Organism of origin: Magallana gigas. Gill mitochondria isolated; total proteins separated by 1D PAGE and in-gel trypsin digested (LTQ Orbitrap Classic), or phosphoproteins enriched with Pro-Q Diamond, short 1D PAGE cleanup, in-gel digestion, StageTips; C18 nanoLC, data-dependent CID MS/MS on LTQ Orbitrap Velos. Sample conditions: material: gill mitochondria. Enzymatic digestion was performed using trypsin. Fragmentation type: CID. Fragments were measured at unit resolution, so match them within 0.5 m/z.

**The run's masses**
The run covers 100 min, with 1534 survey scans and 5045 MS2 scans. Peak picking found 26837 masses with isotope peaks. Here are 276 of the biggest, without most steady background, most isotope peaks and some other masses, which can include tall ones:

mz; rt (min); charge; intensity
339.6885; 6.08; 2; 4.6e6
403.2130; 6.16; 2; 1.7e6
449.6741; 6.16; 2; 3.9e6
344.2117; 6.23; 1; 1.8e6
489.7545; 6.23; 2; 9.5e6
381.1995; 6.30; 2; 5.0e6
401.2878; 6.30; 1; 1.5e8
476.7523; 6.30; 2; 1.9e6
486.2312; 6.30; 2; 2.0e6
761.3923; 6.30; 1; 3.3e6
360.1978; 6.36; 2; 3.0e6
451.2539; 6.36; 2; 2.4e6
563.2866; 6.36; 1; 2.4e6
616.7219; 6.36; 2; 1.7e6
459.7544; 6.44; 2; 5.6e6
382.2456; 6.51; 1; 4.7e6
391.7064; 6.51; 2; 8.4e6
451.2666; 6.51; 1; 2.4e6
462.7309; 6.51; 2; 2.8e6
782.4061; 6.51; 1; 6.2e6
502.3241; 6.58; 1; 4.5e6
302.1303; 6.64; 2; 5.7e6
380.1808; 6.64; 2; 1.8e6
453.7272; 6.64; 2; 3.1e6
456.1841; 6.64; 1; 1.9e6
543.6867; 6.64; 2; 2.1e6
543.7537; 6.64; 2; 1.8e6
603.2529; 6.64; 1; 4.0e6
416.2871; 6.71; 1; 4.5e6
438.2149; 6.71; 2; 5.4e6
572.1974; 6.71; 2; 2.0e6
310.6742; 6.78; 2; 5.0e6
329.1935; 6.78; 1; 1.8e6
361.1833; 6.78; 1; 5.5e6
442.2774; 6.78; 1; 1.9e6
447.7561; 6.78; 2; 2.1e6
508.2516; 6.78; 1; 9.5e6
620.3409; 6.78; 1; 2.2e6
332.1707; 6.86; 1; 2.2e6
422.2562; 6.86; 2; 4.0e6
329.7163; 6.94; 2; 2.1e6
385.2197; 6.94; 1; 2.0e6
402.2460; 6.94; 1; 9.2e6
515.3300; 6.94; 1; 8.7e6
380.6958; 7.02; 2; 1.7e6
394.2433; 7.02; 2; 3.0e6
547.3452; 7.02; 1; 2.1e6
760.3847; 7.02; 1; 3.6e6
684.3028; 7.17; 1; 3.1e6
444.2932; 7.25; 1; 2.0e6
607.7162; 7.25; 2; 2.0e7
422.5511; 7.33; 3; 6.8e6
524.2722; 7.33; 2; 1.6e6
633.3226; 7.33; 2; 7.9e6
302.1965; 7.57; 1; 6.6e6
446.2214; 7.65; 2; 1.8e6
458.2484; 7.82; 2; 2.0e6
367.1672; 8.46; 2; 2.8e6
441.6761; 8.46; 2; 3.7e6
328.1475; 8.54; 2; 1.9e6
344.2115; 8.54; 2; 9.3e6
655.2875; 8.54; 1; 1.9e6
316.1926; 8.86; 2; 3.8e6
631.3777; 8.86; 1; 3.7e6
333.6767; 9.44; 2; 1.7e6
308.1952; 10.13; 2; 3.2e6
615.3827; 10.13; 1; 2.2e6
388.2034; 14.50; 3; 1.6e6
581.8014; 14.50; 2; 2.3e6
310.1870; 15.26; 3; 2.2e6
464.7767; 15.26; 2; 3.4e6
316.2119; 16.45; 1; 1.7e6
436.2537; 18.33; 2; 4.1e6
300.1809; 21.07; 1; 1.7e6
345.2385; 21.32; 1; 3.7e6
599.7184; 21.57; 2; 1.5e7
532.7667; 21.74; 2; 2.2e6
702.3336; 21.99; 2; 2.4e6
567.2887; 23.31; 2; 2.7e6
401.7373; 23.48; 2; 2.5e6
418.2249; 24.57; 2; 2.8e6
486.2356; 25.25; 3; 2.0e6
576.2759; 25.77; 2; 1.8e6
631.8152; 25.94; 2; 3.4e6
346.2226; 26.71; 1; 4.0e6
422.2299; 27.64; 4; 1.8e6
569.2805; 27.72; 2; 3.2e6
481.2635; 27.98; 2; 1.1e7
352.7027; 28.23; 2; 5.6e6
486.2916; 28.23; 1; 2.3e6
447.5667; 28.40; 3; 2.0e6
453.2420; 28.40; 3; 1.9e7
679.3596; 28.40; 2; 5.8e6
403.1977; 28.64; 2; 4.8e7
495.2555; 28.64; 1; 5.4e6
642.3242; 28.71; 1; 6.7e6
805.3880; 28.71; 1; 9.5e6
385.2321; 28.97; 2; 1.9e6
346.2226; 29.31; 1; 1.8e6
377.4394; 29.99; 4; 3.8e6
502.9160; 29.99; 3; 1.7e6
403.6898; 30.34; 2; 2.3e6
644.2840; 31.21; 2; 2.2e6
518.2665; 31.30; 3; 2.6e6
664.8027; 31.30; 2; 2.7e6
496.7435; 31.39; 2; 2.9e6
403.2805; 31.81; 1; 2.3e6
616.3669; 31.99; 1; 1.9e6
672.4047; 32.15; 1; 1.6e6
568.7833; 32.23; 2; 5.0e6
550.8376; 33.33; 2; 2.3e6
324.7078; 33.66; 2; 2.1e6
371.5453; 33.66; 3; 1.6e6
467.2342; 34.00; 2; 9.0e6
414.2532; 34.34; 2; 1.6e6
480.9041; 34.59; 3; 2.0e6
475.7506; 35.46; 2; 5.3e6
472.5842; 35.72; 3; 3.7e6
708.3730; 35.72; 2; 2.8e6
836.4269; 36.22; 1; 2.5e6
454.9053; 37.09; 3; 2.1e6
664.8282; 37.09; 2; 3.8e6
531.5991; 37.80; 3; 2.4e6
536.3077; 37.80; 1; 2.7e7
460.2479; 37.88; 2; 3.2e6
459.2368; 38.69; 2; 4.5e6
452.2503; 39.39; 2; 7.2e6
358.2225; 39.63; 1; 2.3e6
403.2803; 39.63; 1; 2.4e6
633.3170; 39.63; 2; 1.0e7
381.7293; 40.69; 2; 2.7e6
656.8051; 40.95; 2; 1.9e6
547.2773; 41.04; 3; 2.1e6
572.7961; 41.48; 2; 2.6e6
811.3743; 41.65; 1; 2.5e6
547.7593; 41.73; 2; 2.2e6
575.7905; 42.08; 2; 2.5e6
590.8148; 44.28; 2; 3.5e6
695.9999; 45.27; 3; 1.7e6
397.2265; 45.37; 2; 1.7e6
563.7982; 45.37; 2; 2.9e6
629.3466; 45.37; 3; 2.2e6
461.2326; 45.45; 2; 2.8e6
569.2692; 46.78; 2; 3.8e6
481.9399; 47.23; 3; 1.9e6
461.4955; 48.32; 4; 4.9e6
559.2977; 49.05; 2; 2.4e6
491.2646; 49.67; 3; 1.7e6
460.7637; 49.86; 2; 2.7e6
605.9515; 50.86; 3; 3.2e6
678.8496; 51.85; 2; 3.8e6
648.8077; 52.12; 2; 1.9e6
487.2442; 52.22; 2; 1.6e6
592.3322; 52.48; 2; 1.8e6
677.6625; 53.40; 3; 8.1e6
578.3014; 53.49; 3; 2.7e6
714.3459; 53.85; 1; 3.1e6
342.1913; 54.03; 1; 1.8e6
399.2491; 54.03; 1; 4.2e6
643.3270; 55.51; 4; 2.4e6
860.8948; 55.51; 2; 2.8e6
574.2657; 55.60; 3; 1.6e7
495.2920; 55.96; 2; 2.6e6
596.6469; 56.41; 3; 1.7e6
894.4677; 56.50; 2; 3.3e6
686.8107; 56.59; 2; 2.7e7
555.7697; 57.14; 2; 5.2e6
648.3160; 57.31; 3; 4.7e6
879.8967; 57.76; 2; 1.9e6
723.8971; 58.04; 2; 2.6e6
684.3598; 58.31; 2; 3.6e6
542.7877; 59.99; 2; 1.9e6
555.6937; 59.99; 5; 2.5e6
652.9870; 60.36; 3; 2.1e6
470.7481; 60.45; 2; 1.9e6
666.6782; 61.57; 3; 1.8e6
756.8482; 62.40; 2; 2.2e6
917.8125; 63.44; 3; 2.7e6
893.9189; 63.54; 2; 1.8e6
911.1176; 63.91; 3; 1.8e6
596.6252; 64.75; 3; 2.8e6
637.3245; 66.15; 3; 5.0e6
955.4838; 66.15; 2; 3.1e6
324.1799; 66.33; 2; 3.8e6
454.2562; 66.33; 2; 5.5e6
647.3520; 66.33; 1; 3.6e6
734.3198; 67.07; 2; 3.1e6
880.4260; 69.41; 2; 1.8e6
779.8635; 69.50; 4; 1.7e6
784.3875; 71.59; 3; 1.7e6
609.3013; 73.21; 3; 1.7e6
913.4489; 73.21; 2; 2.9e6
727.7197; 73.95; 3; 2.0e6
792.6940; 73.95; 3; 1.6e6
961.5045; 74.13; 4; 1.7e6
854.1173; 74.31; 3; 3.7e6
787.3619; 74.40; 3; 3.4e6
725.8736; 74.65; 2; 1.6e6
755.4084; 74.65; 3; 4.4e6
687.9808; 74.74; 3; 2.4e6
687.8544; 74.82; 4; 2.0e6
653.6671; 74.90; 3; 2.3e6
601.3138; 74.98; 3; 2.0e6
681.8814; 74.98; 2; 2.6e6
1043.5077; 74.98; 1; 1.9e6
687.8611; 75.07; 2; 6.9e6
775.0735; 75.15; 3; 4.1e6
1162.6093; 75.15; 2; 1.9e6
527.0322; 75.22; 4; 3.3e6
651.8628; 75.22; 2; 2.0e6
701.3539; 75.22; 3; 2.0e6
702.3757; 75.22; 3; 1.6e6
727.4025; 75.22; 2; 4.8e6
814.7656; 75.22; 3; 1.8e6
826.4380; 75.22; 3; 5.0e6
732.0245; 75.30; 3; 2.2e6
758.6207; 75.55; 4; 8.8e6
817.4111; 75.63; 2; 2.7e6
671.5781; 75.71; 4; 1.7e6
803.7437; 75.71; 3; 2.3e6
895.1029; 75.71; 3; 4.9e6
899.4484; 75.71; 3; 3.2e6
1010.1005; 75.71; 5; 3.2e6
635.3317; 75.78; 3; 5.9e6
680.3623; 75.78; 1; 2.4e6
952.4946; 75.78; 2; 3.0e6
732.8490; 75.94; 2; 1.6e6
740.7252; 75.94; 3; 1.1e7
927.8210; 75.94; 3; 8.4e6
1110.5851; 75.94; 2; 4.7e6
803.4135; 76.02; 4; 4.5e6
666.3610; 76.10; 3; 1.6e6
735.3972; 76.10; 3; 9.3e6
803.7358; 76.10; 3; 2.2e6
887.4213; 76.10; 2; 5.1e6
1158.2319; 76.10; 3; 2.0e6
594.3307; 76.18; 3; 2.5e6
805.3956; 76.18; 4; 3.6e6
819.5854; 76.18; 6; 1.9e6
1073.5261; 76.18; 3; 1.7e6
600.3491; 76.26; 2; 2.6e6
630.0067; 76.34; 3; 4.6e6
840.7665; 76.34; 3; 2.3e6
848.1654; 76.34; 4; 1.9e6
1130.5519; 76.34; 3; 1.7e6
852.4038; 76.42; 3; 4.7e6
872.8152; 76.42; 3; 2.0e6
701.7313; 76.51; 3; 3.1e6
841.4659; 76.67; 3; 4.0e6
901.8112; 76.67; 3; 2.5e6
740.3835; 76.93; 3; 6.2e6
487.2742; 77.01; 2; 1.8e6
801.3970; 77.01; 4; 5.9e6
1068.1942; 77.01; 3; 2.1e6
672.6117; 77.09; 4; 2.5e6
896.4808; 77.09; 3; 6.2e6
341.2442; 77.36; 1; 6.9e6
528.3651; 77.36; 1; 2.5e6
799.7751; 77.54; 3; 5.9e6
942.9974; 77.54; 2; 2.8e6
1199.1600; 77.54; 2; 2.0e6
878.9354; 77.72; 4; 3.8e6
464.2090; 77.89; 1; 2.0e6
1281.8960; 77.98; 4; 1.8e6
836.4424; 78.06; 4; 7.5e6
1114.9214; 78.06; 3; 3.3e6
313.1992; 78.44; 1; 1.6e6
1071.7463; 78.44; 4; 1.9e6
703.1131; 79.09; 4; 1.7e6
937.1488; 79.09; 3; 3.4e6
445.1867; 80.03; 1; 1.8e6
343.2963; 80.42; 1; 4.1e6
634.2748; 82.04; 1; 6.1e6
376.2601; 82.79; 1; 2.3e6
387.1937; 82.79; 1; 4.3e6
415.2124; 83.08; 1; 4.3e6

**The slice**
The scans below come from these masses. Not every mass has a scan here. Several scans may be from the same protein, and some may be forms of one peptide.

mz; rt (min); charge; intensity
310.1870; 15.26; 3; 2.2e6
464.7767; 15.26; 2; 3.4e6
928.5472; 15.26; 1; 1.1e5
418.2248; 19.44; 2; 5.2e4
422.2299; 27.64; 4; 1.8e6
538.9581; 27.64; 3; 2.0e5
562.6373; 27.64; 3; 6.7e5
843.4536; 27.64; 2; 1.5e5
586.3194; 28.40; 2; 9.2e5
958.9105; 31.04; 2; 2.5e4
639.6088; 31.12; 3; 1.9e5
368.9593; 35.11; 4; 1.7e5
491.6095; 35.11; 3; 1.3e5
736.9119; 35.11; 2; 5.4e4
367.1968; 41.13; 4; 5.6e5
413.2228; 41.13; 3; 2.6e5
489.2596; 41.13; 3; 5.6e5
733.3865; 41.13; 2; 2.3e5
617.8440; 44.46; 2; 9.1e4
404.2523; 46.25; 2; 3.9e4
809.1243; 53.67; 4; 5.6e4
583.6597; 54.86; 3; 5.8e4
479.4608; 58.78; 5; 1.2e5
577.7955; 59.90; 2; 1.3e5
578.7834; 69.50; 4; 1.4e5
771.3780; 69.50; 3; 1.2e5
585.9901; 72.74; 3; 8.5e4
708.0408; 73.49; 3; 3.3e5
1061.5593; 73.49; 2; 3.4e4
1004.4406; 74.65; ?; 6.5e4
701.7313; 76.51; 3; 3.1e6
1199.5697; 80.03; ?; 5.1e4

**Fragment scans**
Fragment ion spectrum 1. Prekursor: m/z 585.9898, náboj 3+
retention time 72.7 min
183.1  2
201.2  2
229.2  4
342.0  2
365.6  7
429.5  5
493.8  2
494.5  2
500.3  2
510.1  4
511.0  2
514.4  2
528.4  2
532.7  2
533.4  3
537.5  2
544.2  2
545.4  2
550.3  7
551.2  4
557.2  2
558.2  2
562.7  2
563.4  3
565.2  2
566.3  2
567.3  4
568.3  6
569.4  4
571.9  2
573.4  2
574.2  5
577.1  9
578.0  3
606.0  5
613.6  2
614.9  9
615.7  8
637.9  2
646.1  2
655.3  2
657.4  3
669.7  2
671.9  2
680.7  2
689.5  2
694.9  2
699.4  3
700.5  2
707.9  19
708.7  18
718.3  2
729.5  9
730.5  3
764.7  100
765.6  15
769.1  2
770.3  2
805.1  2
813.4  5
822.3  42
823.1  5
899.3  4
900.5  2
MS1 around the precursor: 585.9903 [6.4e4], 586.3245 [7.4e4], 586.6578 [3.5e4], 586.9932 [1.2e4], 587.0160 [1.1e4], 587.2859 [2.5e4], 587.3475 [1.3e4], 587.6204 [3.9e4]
Assigned peaks:
* 533.4 = y5
* 729.5 = y7 +PV
* 365.6 = y7++
* 429.5 = y8++ +K
* 493.8 = y9++ +E
* 550.3 = y10++ +L
* 614.9 = y11++ +E
* 707.9 = y12++ +W
* 764.7 = y13++ +L
* 822.3 = y14++ +D
* 229.2 = b2 +ID
* 657.4 = b5 +LWE
* 730.5 = y7 iso1
Peptide candidates:
1) IDLWELEKPVLGTDK 0.99
Source protein: TP53-regulated inhibitor of apoptosis 1 (CGI_10010220, K1QAU6, Magallana gigas)

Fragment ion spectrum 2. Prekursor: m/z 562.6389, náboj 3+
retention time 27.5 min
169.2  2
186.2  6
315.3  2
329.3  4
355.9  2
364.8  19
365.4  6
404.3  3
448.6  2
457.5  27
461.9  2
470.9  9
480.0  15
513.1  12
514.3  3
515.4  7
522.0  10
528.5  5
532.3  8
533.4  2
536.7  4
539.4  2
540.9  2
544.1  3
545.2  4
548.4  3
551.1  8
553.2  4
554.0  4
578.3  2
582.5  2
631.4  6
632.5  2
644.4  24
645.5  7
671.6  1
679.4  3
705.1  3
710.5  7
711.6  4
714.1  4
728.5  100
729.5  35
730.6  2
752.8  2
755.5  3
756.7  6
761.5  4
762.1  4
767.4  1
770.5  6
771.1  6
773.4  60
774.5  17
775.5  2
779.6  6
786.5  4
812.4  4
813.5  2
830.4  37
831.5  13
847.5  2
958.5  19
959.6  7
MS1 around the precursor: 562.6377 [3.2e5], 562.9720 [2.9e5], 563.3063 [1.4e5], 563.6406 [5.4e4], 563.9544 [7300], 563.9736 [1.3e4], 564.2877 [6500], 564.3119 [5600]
Assigned peaks:
* 404.3 = y4
* 532.3 = y5 +Q
* 631.4 = y6 +V
* 728.5 = y7 +P
* 364.8 = y7++
* 457.5 = y9++ +GK
* 522.0 = y10++ +E
* 679.4 = y12++ +WE
* 644.4 = b5
* 773.4 = b6 +E
* 830.4 = b7 +G
* 958.5 = b8 +K
* 480.0 = b8++
* 528.5 = b9++ +P
* 714.1 = b13++
* 770.5 = b14++ +L
* 812.4 = b7-H2O
* 470.9 = b8-H2O++
* 533.4 = y5 iso1
* 632.5 = y6 iso1
* 645.5 = b5 iso1
* 729.5 = y7 iso1
* 774.5 = b6 iso1
* 813.5 = b7-H2O iso1
* 831.5 = b7 iso1
* 959.6 = b8 iso1
Peptide candidates:
1) ATRWEEGKPVQGSLK 0.99
Source protein: ATP synthase subunit epsilon, mitochondrial (A0A8W8LH83, Magallana gigas)

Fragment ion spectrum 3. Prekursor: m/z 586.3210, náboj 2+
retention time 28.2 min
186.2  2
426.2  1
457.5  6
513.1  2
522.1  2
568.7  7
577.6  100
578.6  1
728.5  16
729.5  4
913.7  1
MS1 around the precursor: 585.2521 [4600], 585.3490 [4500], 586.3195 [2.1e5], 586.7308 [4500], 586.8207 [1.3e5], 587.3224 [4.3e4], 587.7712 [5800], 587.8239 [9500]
Relative to scan 2, this peptide measures about 514.27 Da lighter. Recurring here: that scan's y7, y9++ and y10++.
Assigned peaks:
* 728.5 = y7
* 457.5 = y9++ +GK
* 522.1 = y10++ +E
* 426.2 = b4-H2O
* 577.6 = precursor-H2O++
* 729.5 = y7 iso1
Peptide candidates:
1) EEGKPVQGSLK 0.90
Source protein: ATP synthase subunit epsilon, mitochondrial (A0A8W8LH83, Magallana gigas)

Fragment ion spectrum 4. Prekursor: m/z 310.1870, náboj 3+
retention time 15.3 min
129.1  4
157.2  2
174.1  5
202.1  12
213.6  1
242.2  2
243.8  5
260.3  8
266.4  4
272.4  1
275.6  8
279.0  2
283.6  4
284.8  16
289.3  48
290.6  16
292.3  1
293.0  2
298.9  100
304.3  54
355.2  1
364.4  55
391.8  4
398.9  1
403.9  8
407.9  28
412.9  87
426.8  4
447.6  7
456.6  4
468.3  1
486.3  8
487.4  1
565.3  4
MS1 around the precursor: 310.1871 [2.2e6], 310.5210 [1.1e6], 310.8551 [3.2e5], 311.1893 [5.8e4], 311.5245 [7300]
Assigned peaks:
* 260.3 = y2 +LK
* 486.3 = y4 +PE
* 243.8 = y4++
* 364.4 = y6++ +LK
* 407.9 = y7++ +S
* 202.1 = b2 +NS
* 391.8 = b7++
* 129.1 = y1-H2O
* 298.9 = y5-H2O++
* 174.1 = a2
* 304.3 = precursor-H2O+++
* 487.4 = y4 iso1
Peptide candidates:
1) NSLKPELK 0.98
Source protein: ATP synthase subunit epsilon, mitochondrial (A0A8W8LH83, Magallana gigas)

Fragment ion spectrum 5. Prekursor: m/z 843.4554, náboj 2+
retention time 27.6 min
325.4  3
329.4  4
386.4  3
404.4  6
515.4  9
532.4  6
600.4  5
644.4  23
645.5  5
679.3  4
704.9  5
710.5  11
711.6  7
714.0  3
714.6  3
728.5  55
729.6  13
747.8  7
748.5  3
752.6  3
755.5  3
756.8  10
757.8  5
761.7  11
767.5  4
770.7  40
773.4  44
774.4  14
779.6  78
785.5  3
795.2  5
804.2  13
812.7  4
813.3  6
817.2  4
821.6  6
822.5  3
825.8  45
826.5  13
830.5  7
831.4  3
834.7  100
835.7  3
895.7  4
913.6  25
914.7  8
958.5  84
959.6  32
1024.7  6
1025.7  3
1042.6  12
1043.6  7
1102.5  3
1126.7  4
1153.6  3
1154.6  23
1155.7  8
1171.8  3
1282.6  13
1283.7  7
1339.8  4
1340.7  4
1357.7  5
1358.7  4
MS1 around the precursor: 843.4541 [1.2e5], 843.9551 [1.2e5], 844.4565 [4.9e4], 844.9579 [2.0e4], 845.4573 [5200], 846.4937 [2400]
The same neutral mass as scan 2, at another charge and at about the same time. Recurring here: scan 2's b5, b6, b7, b8, b14++, y4, y5 and y7.
Assigned peaks:
* 404.4 = y4
* 532.4 = y5 +Q
* 728.5 = y7 +PV
* 913.6 = y9 +GK
* 1042.6 = y10 +E
* 1171.8 = y11 +E
* 1357.7 = y12 +W
* 644.4 = b5
* 773.4 = b6 +E
* 830.5 = b7 +G
* 958.5 = b8 +K
* 1154.6 = b10 +PV
* 1282.6 = b11 +Q
* 770.7 = b14++ +GSL
* 386.4 = y4-H2O
* 710.5 = y7-H2O
* 895.7 = y9-H2O
* 1024.7 = y10-H2O
* 1153.6 = y11-H2O
* 755.5 = b6-H2O
* 813.3 = b7-NH3
* 761.7 = b14-H2O++
* 515.4 = b4 or y5-NH3
* 834.7 = precursor-H2O++
* 645.5 = b5 iso1
* 711.6 = y7-H2O iso1
* 729.6 = y7 iso1
* 774.4 = b6 iso1
* 831.4 = b7 iso1
* 914.7 = y9 iso1
* 959.6 = b8 iso1
* 1043.6 = y10 iso1
* 1155.7 = b10 iso1
* 1283.7 = b11 iso1
* 1358.7 = y12 iso1
Peptide candidates:
1) ATRWEEGKPVQGSLK 0.99
Source protein: ATP synthase subunit epsilon, mitochondrial (A0A8W8LH83, Magallana gigas)

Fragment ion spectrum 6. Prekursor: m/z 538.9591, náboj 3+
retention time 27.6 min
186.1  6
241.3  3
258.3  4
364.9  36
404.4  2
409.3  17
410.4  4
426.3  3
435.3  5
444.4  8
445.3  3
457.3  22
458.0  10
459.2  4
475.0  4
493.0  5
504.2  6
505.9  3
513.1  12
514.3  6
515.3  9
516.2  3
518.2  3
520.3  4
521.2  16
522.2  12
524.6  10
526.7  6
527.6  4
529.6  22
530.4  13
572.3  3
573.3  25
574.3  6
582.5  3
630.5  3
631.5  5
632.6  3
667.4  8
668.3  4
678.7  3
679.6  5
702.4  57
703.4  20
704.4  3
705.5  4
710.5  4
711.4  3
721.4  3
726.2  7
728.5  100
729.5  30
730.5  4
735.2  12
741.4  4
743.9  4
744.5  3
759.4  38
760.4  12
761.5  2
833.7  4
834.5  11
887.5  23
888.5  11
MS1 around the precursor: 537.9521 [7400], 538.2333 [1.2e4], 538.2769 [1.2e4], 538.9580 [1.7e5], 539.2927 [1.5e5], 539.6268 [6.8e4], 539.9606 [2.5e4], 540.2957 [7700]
Compared with scan 2, the neutral mass is about 71.04 Da lighter. The two peak together, so the shorter may have broken off the longer in the ion source. The peaks in common include scan 2's y6, y7, y7++, y9++ and y12++. Moved by the same mass, divided by the ion's charge: scan 2's b5 to 573.3 (b4 here), b6 to 702.4 (b5 here), b7 to 759.4 (b6 here), b8 to 887.5 (b7 here), b14++ to 735.2 (b13++ here).
Assigned peaks:
* 631.5 = y6
* 728.5 = y7 +P
* 364.9 = y7++
* 457.3 = y9++ +GK
* 679.6 = y12++ +WEE
* 258.3 = b2 +TR
* 573.3 = b4 +WE
* 702.4 = b5 +E
* 759.4 = b6 +G
* 887.5 = b7 +K
* 735.2 = b13++
* 514.3 = y5-H2O
* 515.3 = y5-NH3
* 710.5 = y7-H2O
* 513.1 = y10-H2O++
* 426.3 = b3-H2O
* 741.4 = b6-H2O
* 516.2 = y5-NH3 iso1
* 574.3 = b4 iso1
* 632.6 = y6 iso1
* 703.4 = b5 iso1
* 729.5 = y7 iso1
* 760.4 = b6 iso1
* 888.5 = b7 iso1
Peptide candidates:
1) TRWEEGKPVQGSLK 0.99
Source protein: ATP synthase subunit epsilon, mitochondrial (A0A8W8LH83, Magallana gigas)

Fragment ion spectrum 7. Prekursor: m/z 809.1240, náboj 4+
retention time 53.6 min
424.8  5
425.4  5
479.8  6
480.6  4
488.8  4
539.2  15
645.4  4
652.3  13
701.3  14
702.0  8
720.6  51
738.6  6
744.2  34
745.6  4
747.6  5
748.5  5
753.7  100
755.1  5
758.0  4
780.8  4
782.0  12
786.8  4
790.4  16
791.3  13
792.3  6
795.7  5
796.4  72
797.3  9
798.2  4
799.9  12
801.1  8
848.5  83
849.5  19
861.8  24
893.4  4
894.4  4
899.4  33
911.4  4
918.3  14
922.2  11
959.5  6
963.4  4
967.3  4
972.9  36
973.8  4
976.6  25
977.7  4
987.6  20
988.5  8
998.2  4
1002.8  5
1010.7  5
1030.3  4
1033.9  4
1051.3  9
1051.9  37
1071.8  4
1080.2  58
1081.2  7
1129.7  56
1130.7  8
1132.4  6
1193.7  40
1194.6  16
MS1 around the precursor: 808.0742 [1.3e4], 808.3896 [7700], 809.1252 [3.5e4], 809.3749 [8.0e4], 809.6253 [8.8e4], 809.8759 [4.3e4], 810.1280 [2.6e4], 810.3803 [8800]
Assigned peaks:
* 539.2 = y5
* 652.3 = y6 +I
* 848.5 = y8 +PV
* 976.6 = y9 +Q
* 922.2 = b18++
* 987.6 = b19++ +M
* 1051.3 = b20++ +Q
* 701.3 = b20+++
* 1080.2 = b21++ +G
* 720.6 = b21+++
* 1129.7 = b22++ +V
* 753.7 = b22+++
* 1193.7 = b23++ +Q
* 796.4 = b23+++
* 861.8 = b25+++ +PV
* 899.4 = b26+++ +I
* 918.3 = b27+++ +G
* 972.9 = b28+++ +Y
* 959.5 = y9-NH3
* 849.5 = y8 iso1
* 977.7 = y9 iso1
Peptide candidates:
1) NQFGAGHSGETTDGHAQFMQGVQPVIGYN(deam)GK 0.85
Source protein: Uncharacterized protein (A0A8W8NG69, Magallana gigas)

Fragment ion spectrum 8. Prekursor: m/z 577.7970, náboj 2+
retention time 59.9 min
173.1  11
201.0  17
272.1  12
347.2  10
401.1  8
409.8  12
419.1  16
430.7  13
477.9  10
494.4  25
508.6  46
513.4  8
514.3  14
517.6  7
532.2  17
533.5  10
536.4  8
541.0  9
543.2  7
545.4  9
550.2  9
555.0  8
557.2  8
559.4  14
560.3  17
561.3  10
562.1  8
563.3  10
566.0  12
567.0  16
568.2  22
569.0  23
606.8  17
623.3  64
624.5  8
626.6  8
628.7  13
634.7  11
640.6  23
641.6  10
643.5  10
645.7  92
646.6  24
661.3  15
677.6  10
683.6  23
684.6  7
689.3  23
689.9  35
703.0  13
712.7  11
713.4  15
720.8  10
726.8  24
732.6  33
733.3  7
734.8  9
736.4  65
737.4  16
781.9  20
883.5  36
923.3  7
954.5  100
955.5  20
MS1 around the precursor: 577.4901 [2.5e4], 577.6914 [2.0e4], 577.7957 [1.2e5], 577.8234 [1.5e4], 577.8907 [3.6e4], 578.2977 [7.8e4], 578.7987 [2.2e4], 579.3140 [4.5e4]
Assigned peaks:
* 347.2 = y3 +DGR
* 494.4 = y4 +F
* 623.3 = y5 +E
* 736.4 = y6 +I
* 883.5 = y7 +F
* 954.5 = y8 +A
* 477.9 = y8++
* 201.0 = b2 +TV
* 272.1 = b3 +A
* 419.1 = b4 +F
* 532.2 = b5 +I
* 661.3 = b6 +E
* 923.3 = b8 +FD
* 401.1 = b4-H2O
* 514.3 = b5-H2O
* 173.1 = a2
* 569.0 = precursor-H2O++
* 737.4 = y6 iso1
* 955.5 = y8 iso1
Peptide candidates:
1) TVAFIEFDGR 0.50
2) TVAFLEFDGR 0.50
Source protein: Uncharacterized protein (A0A8W8MVZ9, Magallana gigas)

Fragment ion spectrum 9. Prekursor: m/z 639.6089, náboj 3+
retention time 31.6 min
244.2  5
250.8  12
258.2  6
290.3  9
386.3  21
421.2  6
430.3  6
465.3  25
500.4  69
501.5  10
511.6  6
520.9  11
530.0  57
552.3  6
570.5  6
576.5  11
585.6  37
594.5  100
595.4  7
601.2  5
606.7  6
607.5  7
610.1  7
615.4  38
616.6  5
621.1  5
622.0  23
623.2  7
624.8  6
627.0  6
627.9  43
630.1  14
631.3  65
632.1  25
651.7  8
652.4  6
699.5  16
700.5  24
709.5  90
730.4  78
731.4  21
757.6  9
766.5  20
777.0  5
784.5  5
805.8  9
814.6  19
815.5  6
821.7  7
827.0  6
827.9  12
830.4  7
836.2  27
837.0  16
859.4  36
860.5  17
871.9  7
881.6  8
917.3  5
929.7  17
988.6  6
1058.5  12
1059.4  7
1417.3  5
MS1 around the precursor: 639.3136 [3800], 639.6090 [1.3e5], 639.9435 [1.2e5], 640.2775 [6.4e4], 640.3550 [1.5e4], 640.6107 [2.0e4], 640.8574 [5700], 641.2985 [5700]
Assigned peaks:
* 290.3 = y2 +DR
* 500.4 = y4 +PL
* 250.8 = y4++
* 615.4 = y5 +D
* 730.4 = y6 +D
* 859.4 = y7 +E
* 430.3 = y7++
* 988.6 = y8 +E
* 610.1 = y10++ +DD
* 766.5 = y13++ +PSE
* 830.4 = y14++ +Q
* 258.2 = b2 +TR
* 386.3 = b3 +Q
* 570.5 = b5 +PS
* 699.5 = b6 +E
* 1058.5 = b9 +DDE
* 530.0 = b9++
* 594.5 = b10++ +E
* 651.7 = b11++ +D
* 709.5 = b12++ +D
* 871.9 = b15++ +PLD
* 520.9 = b9-H2O++
* 585.6 = b10-H2O++
* 700.5 = b12-H2O++
* 465.3 = b8++ or b4-H2O
* 814.6 = b14++ or b7
* 501.5 = y4 iso1
* 731.4 = y6 iso1
* 860.5 = y7 iso1
* 1059.4 = b9 iso1
Peptide candidates:
1) TRQPSEDDEEDDPLDR 0.99
Source protein: Uncharacterized protein (CGI_10013979, K1QV97, Magallana gigas)

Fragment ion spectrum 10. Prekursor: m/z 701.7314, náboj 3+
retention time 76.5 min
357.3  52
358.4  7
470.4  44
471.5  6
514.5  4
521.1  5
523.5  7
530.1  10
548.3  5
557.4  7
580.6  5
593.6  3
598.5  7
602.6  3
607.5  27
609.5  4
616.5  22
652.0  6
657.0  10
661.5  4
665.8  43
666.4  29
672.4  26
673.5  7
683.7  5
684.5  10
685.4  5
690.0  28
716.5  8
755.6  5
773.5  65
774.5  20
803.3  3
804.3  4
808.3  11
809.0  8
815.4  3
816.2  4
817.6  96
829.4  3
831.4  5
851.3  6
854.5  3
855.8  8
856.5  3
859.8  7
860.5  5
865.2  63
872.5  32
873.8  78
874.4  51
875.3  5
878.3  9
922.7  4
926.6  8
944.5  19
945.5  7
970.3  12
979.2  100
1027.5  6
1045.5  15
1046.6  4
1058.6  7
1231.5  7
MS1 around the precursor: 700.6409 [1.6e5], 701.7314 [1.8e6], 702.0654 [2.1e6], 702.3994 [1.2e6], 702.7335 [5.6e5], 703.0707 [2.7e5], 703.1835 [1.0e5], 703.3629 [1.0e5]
Assigned peaks:
* 357.3 = y3 +PIK
* 470.4 = y4 +L
* 557.4 = y5 +S
* 672.4 = y6 +D
* 773.5 = y7 +T
* 872.5 = y8 +V
* 1058.6 = y9 +W
* 530.1 = y9++
* 684.5 = b6
* 831.4 = b7 +F
* 944.5 = b8 +I
* 523.5 = b9++ +T
* 616.5 = b10++ +W
* 665.8 = b11++ +V
* 716.5 = b12++ +T
* 817.6 = b14++ +DS
* 874.4 = b15++ +L
* 979.2 = b17++ +PI
* 854.5 = y8-H2O
* 926.6 = b8-H2O
* 607.5 = b10-H2O++
* 657.0 = b11-H2O++
* 970.3 = b17-H2O++
* 358.4 = y3 iso1
* 471.5 = y4 iso1
* 673.5 = y6 iso1
* 685.4 = b6 iso1
* 774.5 = y7 iso1
* 945.5 = b8 iso1
Peptide candidates:
1) ELDKVVFITWVTDSLPIK 0.99
Source protein: Cofilin (CGI_10027462, K1PYB0, Magallana gigas)

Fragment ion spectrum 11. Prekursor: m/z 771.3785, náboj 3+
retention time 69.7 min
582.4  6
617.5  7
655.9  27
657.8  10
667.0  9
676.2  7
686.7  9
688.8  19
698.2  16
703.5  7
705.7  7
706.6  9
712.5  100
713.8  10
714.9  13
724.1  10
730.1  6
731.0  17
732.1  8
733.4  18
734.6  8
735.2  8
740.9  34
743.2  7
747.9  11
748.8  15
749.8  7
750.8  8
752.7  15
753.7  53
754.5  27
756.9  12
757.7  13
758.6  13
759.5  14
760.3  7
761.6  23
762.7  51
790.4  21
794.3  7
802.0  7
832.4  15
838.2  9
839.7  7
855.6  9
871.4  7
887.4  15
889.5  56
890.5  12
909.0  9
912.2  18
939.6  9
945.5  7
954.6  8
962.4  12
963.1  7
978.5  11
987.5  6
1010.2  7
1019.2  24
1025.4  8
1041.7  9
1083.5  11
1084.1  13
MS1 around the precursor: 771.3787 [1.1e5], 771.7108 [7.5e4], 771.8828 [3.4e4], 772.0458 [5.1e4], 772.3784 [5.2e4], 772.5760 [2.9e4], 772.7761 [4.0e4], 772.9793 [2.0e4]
Assigned peaks:
* 733.4 = y6
* 832.4 = y7 +V
* 889.5 = y8 +G
* 887.4 = b7
* 582.4 = b9++ +FE
* 655.9 = b10++ +F
* 712.5 = b11++ +I
* 740.9 = b12++ +G
* 790.4 = b13++ +V
* 912.2 = b15++ +NE
* 962.4 = b16++ +T
* 1019.2 = b17++ +L
* 1083.5 = b18++ +E
* 871.4 = y8-H2O
* 734.6 = y6 iso1
* 890.5 = y8 iso1
Peptide candidates:
1) DKHVDEYFEFIGVNETLEK 0.99
Source protein: Uncharacterized protein (A0A8W8NG69, Magallana gigas)

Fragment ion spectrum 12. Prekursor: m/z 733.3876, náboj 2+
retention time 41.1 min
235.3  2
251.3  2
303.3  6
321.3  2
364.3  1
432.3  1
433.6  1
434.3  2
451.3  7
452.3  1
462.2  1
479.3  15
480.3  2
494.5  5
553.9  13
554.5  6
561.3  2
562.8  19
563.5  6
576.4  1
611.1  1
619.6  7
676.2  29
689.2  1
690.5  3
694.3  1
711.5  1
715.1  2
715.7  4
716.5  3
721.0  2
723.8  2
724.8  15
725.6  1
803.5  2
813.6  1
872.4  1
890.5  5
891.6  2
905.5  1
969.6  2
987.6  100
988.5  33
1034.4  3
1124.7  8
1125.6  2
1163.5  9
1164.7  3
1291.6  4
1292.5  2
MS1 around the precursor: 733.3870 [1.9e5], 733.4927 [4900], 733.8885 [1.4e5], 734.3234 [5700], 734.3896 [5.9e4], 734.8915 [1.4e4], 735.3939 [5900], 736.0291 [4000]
Assigned peaks:
* 303.3 = y2 +KR
* 561.3 = y4 +EE
* 690.5 = y5 +E
* 890.5 = y7 +SL
* 987.6 = y8 +P
* 494.5 = y8++
* 1124.7 = y9 +H
* 562.8 = y9++
* 619.6 = y10++ +L
* 676.2 = y11++ +L
* 479.3 = b4
* 905.5 = b8
* 1034.4 = b9 +E
* 1163.5 = b10 +E
* 1291.6 = b11 +K
* 969.6 = y8-H2O
* 553.9 = y9-H2O++
* 451.3 = a4
* 480.3 = b4 iso1
* 891.6 = y7 iso1
* 988.5 = y8 iso1
* 1125.6 = y9 iso1
* 1164.7 = b10 iso1
* 1292.5 = b11 iso1
Peptide candidates:
1) DLLHPSLEEEKR 0.99
Source protein: 40S ribosomal protein S27 (A0A8W8NRX9, Magallana gigas)

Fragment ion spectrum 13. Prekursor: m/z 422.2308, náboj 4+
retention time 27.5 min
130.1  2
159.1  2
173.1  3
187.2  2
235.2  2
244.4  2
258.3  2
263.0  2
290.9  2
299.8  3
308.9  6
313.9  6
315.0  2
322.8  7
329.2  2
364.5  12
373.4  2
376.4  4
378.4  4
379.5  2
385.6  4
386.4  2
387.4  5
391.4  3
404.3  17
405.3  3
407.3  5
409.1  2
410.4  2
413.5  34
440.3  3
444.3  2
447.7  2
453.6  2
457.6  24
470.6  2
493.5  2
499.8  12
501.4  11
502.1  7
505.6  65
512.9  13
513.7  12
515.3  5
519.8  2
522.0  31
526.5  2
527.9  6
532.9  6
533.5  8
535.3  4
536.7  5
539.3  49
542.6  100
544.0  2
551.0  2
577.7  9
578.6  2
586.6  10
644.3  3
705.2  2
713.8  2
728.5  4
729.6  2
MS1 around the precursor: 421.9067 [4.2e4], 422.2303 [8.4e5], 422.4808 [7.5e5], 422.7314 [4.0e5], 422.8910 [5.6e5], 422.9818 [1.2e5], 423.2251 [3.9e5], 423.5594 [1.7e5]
The same neutral mass as scan 2, in a different charge state and at about the same time. Recurring here: that scan's b5, y4, y7, y7++, y9++ and y10++.
Assigned peaks:
* 404.3 = y4
* 728.5 = y7 +PVQ
* 364.5 = y7++
* 457.6 = y9++ +GK
* 522.0 = y10++ +E
* 586.6 = y11++ +E
* 505.6 = y13+++ +RW
* 539.3 = y14+++ +T
* 173.1 = b2 +AT
* 644.3 = b5 +RWE
* 512.9 = y10-H2O++
* 405.3 = y4 iso1
* 729.6 = y7 iso1
Peptide candidates:
1) ATRWEEGKPVQGSLK 0.99
Source protein: ATP synthase subunit epsilon, mitochondrial (A0A8W8LH83, Magallana gigas)

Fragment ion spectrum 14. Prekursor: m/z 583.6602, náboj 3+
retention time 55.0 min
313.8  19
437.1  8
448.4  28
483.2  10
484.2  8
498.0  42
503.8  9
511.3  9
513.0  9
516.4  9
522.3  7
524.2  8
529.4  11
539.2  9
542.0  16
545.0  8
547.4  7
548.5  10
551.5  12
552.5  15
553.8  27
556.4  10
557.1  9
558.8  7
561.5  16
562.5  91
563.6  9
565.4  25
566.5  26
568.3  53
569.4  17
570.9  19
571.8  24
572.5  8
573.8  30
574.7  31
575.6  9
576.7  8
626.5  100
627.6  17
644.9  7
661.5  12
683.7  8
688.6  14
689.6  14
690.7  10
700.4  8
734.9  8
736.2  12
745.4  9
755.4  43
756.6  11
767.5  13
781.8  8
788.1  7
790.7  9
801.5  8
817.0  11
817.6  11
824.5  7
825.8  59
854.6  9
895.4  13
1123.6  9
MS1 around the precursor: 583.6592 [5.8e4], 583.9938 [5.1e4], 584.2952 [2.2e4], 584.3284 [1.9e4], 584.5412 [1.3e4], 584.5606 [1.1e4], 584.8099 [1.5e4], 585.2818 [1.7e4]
Assigned peaks:
* 529.4 = y4
* 626.5 = y5 +P
* 313.8 = y5++
* 755.4 = y6 +E
* 854.6 = y7 +V
* 556.4 = y9++ +EQ
* 661.5 = y11++ +PL
* 825.8 = y14++ +N(deam)GR
* 767.5 = b7
* 895.4 = b8 +Q
* 448.4 = b8++
* 498.0 = b9++ +V
* 1123.6 = b10 +E
* 562.5 = b10++
* 788.1 = b14++
* 547.4 = y9-H2O++
* 627.6 = y5 iso1
* 756.6 = y6 iso1
Peptide candidates:
1) VN(deam)GRPLEQVEPQILR 0.95
Source protein: Small ribosomal subunit protein uS9 (CGI_10020961, K1PM50, Magallana gigas)

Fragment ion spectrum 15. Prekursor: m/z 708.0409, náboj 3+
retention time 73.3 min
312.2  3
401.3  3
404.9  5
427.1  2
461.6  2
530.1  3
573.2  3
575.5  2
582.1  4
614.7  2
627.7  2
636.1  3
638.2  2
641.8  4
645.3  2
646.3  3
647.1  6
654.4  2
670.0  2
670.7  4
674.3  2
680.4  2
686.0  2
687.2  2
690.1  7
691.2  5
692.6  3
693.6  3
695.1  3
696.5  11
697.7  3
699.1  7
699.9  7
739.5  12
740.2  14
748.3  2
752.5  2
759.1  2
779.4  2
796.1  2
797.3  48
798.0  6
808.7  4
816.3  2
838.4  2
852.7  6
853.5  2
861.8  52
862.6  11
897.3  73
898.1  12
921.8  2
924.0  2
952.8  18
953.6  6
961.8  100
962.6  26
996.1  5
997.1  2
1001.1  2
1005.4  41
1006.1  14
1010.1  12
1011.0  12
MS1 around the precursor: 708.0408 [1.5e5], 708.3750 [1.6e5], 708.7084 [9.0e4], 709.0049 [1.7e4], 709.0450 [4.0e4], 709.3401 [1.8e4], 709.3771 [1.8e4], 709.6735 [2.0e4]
Assigned peaks:
* 808.7 = y8
* 582.1 = y11++ +QLL
* 739.5 = y14++ +ADE
* 797.3 = y15++ +D
* 861.8 = y16++ +E
* 897.3 = y17++ +A
* 961.8 = y18++ +E
* 1005.4 = y19++ +S
* 401.3 = b4
* 530.1 = b5 +E
* 645.3 = b6 +D
* 312.2 = b3-H2O
* 952.8 = b18++ or y18-H2O++
Peptide candidates:
1) LSEAEDADEQLLGHLVLAAK 0.99
Source protein: HIT domain-containing protein (A0A8W8NRD0, Magallana gigas)

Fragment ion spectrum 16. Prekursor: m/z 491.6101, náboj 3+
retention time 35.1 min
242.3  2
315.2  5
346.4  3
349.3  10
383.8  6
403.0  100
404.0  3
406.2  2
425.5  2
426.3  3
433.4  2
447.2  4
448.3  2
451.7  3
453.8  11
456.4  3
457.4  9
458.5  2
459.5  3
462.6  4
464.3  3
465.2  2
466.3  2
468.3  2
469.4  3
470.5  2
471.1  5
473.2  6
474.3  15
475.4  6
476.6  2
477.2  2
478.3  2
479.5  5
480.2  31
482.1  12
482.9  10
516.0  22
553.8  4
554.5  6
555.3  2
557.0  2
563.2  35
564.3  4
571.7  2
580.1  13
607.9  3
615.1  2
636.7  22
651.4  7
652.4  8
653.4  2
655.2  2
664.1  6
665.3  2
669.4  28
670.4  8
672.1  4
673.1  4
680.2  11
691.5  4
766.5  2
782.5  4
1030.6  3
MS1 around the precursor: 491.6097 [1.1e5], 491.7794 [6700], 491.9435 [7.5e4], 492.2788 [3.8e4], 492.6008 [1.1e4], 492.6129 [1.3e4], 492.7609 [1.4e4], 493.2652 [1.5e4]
Against scan 4, this peptide measures about 544.27 Da heavier. Shifted by that mass, divided by the ion's charge: scan 4's y4 to 1030.6 (y9 here), y4++ to 516.0 (y9++ here), y6++ to 636.7 (y11++ here), y7++ to 680.2 (y12++ here).
Assigned peaks:
* 349.3 = y3 +AMK
* 464.3 = y4 +D
* 691.5 = y6 +KV
* 346.4 = y6++
* 403.0 = y7++ +L
* 1030.6 = y9 +PE
* 516.0 = y9++
* 580.1 = y10++ +K
* 636.7 = y11++ +L
* 680.2 = y12++ +S
* 453.8 = y12+++
* 315.2 = b3 +NSL
* 669.4 = b6 +KPE
* 782.5 = b7 +L
* 563.2 = y5 or b10++
* 670.4 = b6 iso1
Peptide candidates:
1) NSLKPELKVDAMK 0.99
Source protein: ATP synthase subunit epsilon, mitochondrial (A0A8W8LH83, Magallana gigas)

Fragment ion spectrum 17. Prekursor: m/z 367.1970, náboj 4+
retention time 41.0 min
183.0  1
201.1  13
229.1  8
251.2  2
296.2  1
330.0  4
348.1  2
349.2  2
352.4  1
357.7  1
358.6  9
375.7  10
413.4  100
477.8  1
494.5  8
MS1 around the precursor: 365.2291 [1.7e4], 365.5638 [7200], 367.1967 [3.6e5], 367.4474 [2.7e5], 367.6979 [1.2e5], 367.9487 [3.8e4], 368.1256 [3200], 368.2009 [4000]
Assigned peaks:
* 494.5 = y8++
* 330.0 = y8+++
* 375.7 = y9+++ +H
* 413.4 = y10+++ +L
* 229.1 = b2 +DL
* 201.1 = a2
Peptide candidates:
1) DLLHPSLEEEKR 0.85
Source protein: 40S ribosomal protein S27 (A0A8W8NRX9, Magallana gigas)

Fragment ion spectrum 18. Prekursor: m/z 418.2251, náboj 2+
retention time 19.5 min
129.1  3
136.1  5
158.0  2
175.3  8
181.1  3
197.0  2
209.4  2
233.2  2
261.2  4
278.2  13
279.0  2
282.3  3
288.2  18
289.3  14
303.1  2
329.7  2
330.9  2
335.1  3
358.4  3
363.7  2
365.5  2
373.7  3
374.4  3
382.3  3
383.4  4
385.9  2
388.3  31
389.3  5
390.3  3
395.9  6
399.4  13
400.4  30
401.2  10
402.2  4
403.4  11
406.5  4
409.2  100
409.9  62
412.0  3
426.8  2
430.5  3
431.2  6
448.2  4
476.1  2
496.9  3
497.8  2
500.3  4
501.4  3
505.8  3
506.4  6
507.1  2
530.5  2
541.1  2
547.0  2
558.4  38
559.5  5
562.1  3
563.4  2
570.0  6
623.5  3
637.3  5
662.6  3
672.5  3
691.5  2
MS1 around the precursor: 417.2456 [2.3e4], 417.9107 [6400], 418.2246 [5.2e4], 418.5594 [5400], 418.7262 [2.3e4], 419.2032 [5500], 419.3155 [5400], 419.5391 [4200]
Assigned peaks:
* 175.3 = y1 +R
* 289.3 = y2 +N
* 388.3 = y3 +V
* 558.4 = y5 +GL
* 672.5 = y6 +N
* 278.2 = b2 +YN
* 335.1 = b3 +G
* 448.2 = b4 +L
* 261.2 = b2-NH3
* 431.2 = b4-NH3
* 409.2 = precursor-H2O++
* 389.3 = y3 iso1
* 559.5 = y5 iso1
Peptide candidates:
1) YNGLVNR 0.99
Source protein: Large ribosomal subunit protein eL28 (CGI_10003829, K1PYD7, Magallana gigas)

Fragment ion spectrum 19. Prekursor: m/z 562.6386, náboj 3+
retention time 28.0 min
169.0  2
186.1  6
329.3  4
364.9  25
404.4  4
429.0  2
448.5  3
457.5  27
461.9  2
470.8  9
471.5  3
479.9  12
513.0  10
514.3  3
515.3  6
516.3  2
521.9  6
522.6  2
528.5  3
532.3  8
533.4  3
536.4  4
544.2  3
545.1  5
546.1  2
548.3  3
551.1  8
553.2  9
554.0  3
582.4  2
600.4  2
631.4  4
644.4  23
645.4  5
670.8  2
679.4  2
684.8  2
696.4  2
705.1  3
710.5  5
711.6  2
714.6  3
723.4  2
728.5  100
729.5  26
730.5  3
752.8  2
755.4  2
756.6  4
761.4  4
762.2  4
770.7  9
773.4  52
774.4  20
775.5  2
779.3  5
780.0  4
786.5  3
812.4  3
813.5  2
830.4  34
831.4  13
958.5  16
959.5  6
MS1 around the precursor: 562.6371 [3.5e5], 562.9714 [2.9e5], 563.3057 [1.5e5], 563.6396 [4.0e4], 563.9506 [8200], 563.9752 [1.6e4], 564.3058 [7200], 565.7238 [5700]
Same neutral mass as scan 13, at another charge. Shared peaks include that scan's b5, y4, y7, y7++, y9++ and y10++.
Assigned peaks:
* 404.4 = y4
* 532.3 = y5 +Q
* 631.4 = y6 +V
* 728.5 = y7 +P
* 364.9 = y7++
* 457.5 = y9++ +GK
* 521.9 = y10++ +E
* 679.4 = y12++ +WE
* 644.4 = b5
* 773.4 = b6 +E
* 830.4 = b7 +G
* 958.5 = b8 +K
* 479.9 = b8++
* 528.5 = b9++ +P
* 770.7 = b14++
* 513.0 = y10-H2O++
* 755.4 = b6-H2O
* 812.4 = b7-H2O
* 470.8 = b8-H2O++
* 533.4 = y5 iso1
* 645.4 = b5 iso1
* 729.5 = y7 iso1
* 774.4 = b6 iso1
* 813.5 = b7-H2O iso1
* 831.4 = b7 iso1
* 959.5 = b8 iso1
Peptide candidates:
1) ATRWEEGKPVQGSLK 0.99
Source protein: ATP synthase subunit epsilon, mitochondrial (A0A8W8LH83, Magallana gigas)

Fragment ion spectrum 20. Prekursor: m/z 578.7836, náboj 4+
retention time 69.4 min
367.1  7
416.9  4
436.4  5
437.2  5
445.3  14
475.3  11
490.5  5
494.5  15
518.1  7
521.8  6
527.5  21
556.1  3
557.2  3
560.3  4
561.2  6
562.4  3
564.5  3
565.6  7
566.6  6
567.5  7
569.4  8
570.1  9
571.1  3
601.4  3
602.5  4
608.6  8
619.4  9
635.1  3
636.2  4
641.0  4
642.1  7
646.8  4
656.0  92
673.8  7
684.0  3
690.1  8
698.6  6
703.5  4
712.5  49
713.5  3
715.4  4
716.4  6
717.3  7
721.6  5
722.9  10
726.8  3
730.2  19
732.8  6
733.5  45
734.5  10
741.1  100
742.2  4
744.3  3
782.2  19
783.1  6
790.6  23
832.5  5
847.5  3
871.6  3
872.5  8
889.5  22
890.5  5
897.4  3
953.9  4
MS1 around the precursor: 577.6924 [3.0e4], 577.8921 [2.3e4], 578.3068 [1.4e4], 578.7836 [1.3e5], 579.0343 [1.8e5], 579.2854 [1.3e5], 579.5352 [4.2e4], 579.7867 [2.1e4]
The same neutral mass as scan 11, at another charge and at about the same time. The peaks in common include that scan's b10++, b11++, b12++, b13++, y6, y7 and y8.
Assigned peaks:
* 619.4 = y5
* 733.5 = y6 +N
* 832.5 = y7 +V
* 889.5 = y8 +G
* 445.3 = y8++
* 656.0 = b10++
* 712.5 = b11++ +I
* 475.3 = b11+++
* 741.1 = b12++ +G
* 494.5 = b12+++
* 790.6 = b13++ +V
* 527.5 = b13+++
* 722.9 = b18+++
* 872.5 = y8-NH3
* 734.5 = y6 iso1
* 890.5 = y8 iso1
Peptide candidates:
1) DKHVDEYFEFIGVNETLEK 0.99
Source protein: Uncharacterized protein (A0A8W8NG69, Magallana gigas)

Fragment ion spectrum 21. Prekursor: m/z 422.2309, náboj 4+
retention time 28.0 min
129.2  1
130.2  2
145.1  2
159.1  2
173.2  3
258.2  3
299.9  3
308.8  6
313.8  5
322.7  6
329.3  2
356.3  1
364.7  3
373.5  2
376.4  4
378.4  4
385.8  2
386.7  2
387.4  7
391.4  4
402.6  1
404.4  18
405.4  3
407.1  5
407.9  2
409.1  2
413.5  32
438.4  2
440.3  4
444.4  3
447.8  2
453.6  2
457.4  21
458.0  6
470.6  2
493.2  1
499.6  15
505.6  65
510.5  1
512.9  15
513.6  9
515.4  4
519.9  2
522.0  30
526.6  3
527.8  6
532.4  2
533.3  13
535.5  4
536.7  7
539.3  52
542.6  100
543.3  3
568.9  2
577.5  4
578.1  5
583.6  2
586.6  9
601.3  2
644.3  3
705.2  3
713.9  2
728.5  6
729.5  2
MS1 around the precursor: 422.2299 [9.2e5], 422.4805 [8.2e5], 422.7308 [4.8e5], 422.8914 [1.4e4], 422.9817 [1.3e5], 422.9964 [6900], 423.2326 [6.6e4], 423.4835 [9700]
The same neutral mass as scan 2, at another charge and at about the same time. The peaks in common include scan 2's b5, y4, y7, y7++, y9++ and y10++.
Assigned peaks:
* 404.4 = y4
* 728.5 = y7 +PVQ
* 364.7 = y7++
* 457.4 = y9++ +GK
* 522.0 = y10++ +E
* 586.6 = y11++ +E
* 505.6 = y13+++ +RW
* 539.3 = y14+++ +T
* 173.2 = b2 +AT
* 644.3 = b5 +RWE
* 512.9 = y10-H2O++
* 499.6 = y13-H2O+++ or y13-NH3+++
* 533.3 = y14-H2O+++ or y14-NH3+++
* 405.4 = y4 iso1
* 729.5 = y7 iso1
Peptide candidates:
1) ATRWEEGKPVQGSLK 0.99
Source protein: ATP synthase subunit epsilon, mitochondrial (A0A8W8LH83, Magallana gigas)

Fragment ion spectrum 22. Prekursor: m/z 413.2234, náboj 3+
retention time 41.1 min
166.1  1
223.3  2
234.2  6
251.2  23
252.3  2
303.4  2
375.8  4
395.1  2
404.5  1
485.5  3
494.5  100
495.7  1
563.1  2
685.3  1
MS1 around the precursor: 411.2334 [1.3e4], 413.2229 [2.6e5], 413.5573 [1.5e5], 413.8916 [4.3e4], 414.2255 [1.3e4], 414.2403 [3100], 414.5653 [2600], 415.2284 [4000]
Assigned peaks:
* 494.5 = y8++
* 375.8 = y9+++ +H
* 251.2 = b2 +LH
* 485.5 = y8-H2O++
* 234.2 = b2-NH3
Peptide candidates:
1) LHPSLEEEKR 0.80
Source protein: 40S ribosomal protein S27 (A0A8W8NRX9, Magallana gigas), if the peptide is right

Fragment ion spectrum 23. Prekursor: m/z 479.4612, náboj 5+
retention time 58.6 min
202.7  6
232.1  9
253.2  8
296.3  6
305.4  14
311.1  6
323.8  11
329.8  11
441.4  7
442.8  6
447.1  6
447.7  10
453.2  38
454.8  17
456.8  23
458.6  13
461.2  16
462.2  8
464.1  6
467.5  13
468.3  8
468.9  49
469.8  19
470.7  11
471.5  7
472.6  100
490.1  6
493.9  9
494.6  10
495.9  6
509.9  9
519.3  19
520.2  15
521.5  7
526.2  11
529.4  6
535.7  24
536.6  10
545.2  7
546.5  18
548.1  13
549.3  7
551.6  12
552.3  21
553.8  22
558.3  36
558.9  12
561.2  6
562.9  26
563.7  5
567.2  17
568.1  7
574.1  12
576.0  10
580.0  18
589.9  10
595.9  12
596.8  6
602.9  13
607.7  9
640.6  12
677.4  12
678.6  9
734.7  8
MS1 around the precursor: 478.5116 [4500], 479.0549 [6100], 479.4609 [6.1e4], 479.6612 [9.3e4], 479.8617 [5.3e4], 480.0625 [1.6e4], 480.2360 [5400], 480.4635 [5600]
Assigned peaks:
* 202.7 = y3++ +KEK
* 519.3 = y4 +D
* 677.4 = y6 +GT
* 453.2 = y12+++
* 253.2 = b2 +DH
* 305.4 = b5++ +KID
* 454.8 = b7++ +LW
* 576.0 = b9++ +EL
* 640.6 = b10++ +E
* 558.3 = y10++ or y14+++
Peptide candidates:
1) DHKIDLWELEKPVLGTDKEK 0.99
Source protein: TP53-regulated inhibitor of apoptosis 1 (CGI_10010220, K1QAU6, Magallana gigas)

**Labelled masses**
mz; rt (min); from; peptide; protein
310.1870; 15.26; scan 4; NSLKPELK; ATP synthase subunit epsilon, mitochondrial (A0A8W8LH83)
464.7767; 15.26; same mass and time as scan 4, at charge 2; NSLKPELK; ATP synthase subunit epsilon, mitochondrial (A0A8W8LH83)
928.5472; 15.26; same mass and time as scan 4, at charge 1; NSLKPELK; ATP synthase subunit epsilon, mitochondrial (A0A8W8LH83)
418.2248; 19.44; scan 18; YNGLVNR; Large ribosomal subunit protein eL28 (K1PYD7)
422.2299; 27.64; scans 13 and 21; ATRWEEGKPVQGSLK; ATP synthase subunit epsilon, mitochondrial (A0A8W8LH83)
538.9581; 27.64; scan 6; TRWEEGKPVQGSLK; ATP synthase subunit epsilon, mitochondrial (A0A8W8LH83)
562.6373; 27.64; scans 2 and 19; ATRWEEGKPVQGSLK; ATP synthase subunit epsilon, mitochondrial (A0A8W8LH83)
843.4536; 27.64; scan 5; ATRWEEGKPVQGSLK; ATP synthase subunit epsilon, mitochondrial (A0A8W8LH83)
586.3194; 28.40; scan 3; EEGKPVQGSLK; ATP synthase subunit epsilon, mitochondrial (A0A8W8LH83)
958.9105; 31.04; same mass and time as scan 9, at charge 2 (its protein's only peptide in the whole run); TRQPSEDDEEDDPLDR; Uncharacterized protein (K1QV97) (rests on one peptide)
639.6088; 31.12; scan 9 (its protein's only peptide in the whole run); TRQPSEDDEEDDPLDR; Uncharacterized protein (K1QV97) (rests on one peptide)
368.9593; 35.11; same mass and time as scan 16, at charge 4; NSLKPELKVDAMK; ATP synthase subunit epsilon, mitochondrial (A0A8W8LH83)
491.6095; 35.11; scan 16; NSLKPELKVDAMK; ATP synthase subunit epsilon, mitochondrial (A0A8W8LH83)
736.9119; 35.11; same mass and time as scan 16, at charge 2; NSLKPELKVDAMK; ATP synthase subunit epsilon, mitochondrial (A0A8W8LH83)
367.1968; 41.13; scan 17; DLLHPSLEEEKR; 40S ribosomal protein S27 (A0A8W8NRX9)
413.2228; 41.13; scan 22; LHPSLEEEKR (uncertain); 40S ribosomal protein S27 (A0A8W8NRX9), if the peptide is right
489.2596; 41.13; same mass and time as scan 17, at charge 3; DLLHPSLEEEKR; 40S ribosomal protein S27 (A0A8W8NRX9)
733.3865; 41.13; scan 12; DLLHPSLEEEKR; 40S ribosomal protein S27 (A0A8W8NRX9)
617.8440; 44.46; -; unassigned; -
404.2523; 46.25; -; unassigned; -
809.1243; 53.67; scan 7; NQFGAGHSGETTDGHAQFMQGVQPVIGYN(deam)GK; Uncharacterized protein (A0A8W8NG69)
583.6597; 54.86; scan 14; VN(deam)GRPLEQVEPQILR; Small ribosomal subunit protein uS9 (K1PM50)
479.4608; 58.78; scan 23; DHKIDLWELEKPVLGTDKEK; TP53-regulated inhibitor of apoptosis 1 (K1QAU6)
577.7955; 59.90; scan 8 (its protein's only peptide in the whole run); TVAFIEFDGR (I or L uncertain); Uncharacterized protein (A0A8W8MVZ9) (rests on one peptide)
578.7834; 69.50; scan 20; DKHVDEYFEFIGVNETLEK; Uncharacterized protein (A0A8W8NG69)
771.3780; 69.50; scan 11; DKHVDEYFEFIGVNETLEK; Uncharacterized protein (A0A8W8NG69)
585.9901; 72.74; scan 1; IDLWELEKPVLGTDK; TP53-regulated inhibitor of apoptosis 1 (K1QAU6)
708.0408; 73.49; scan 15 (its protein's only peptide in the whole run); LSEAEDADEQLLGHLVLAAK; HIT domain-containing protein (A0A8W8NRD0) (rests on one peptide)
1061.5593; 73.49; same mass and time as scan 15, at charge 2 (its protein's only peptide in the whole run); LSEAEDADEQLLGHLVLAAK; HIT domain-containing protein (A0A8W8NRD0) (rests on one peptide)
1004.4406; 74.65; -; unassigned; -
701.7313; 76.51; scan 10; ELDKVVFITWVTDSLPIK; Cofilin (K1PYB0)
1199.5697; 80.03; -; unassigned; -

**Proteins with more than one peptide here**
- Scans 1 and 23: 2 peptides of TP53-regulated inhibitor of apoptosis 1 (CGI_10010220, K1QAU6, Magallana gigas). These scans cover residues 53-72 of its 76 residues.
- Scans 2, 3, 4, 5, 6, 13, 16, 19 and 21: 5 peptides of ATP synthase subunit epsilon, mitochondrial (A0A8W8LH83, Magallana gigas). These scans cover residues 26-38 and 46-60 of its 66 residues.
- Scans 7, 11 and 20: 2 peptides of Uncharacterized protein (A0A8W8NG69, Magallana gigas). These scans cover residues 89-107 and 139-169 of its 195 residues.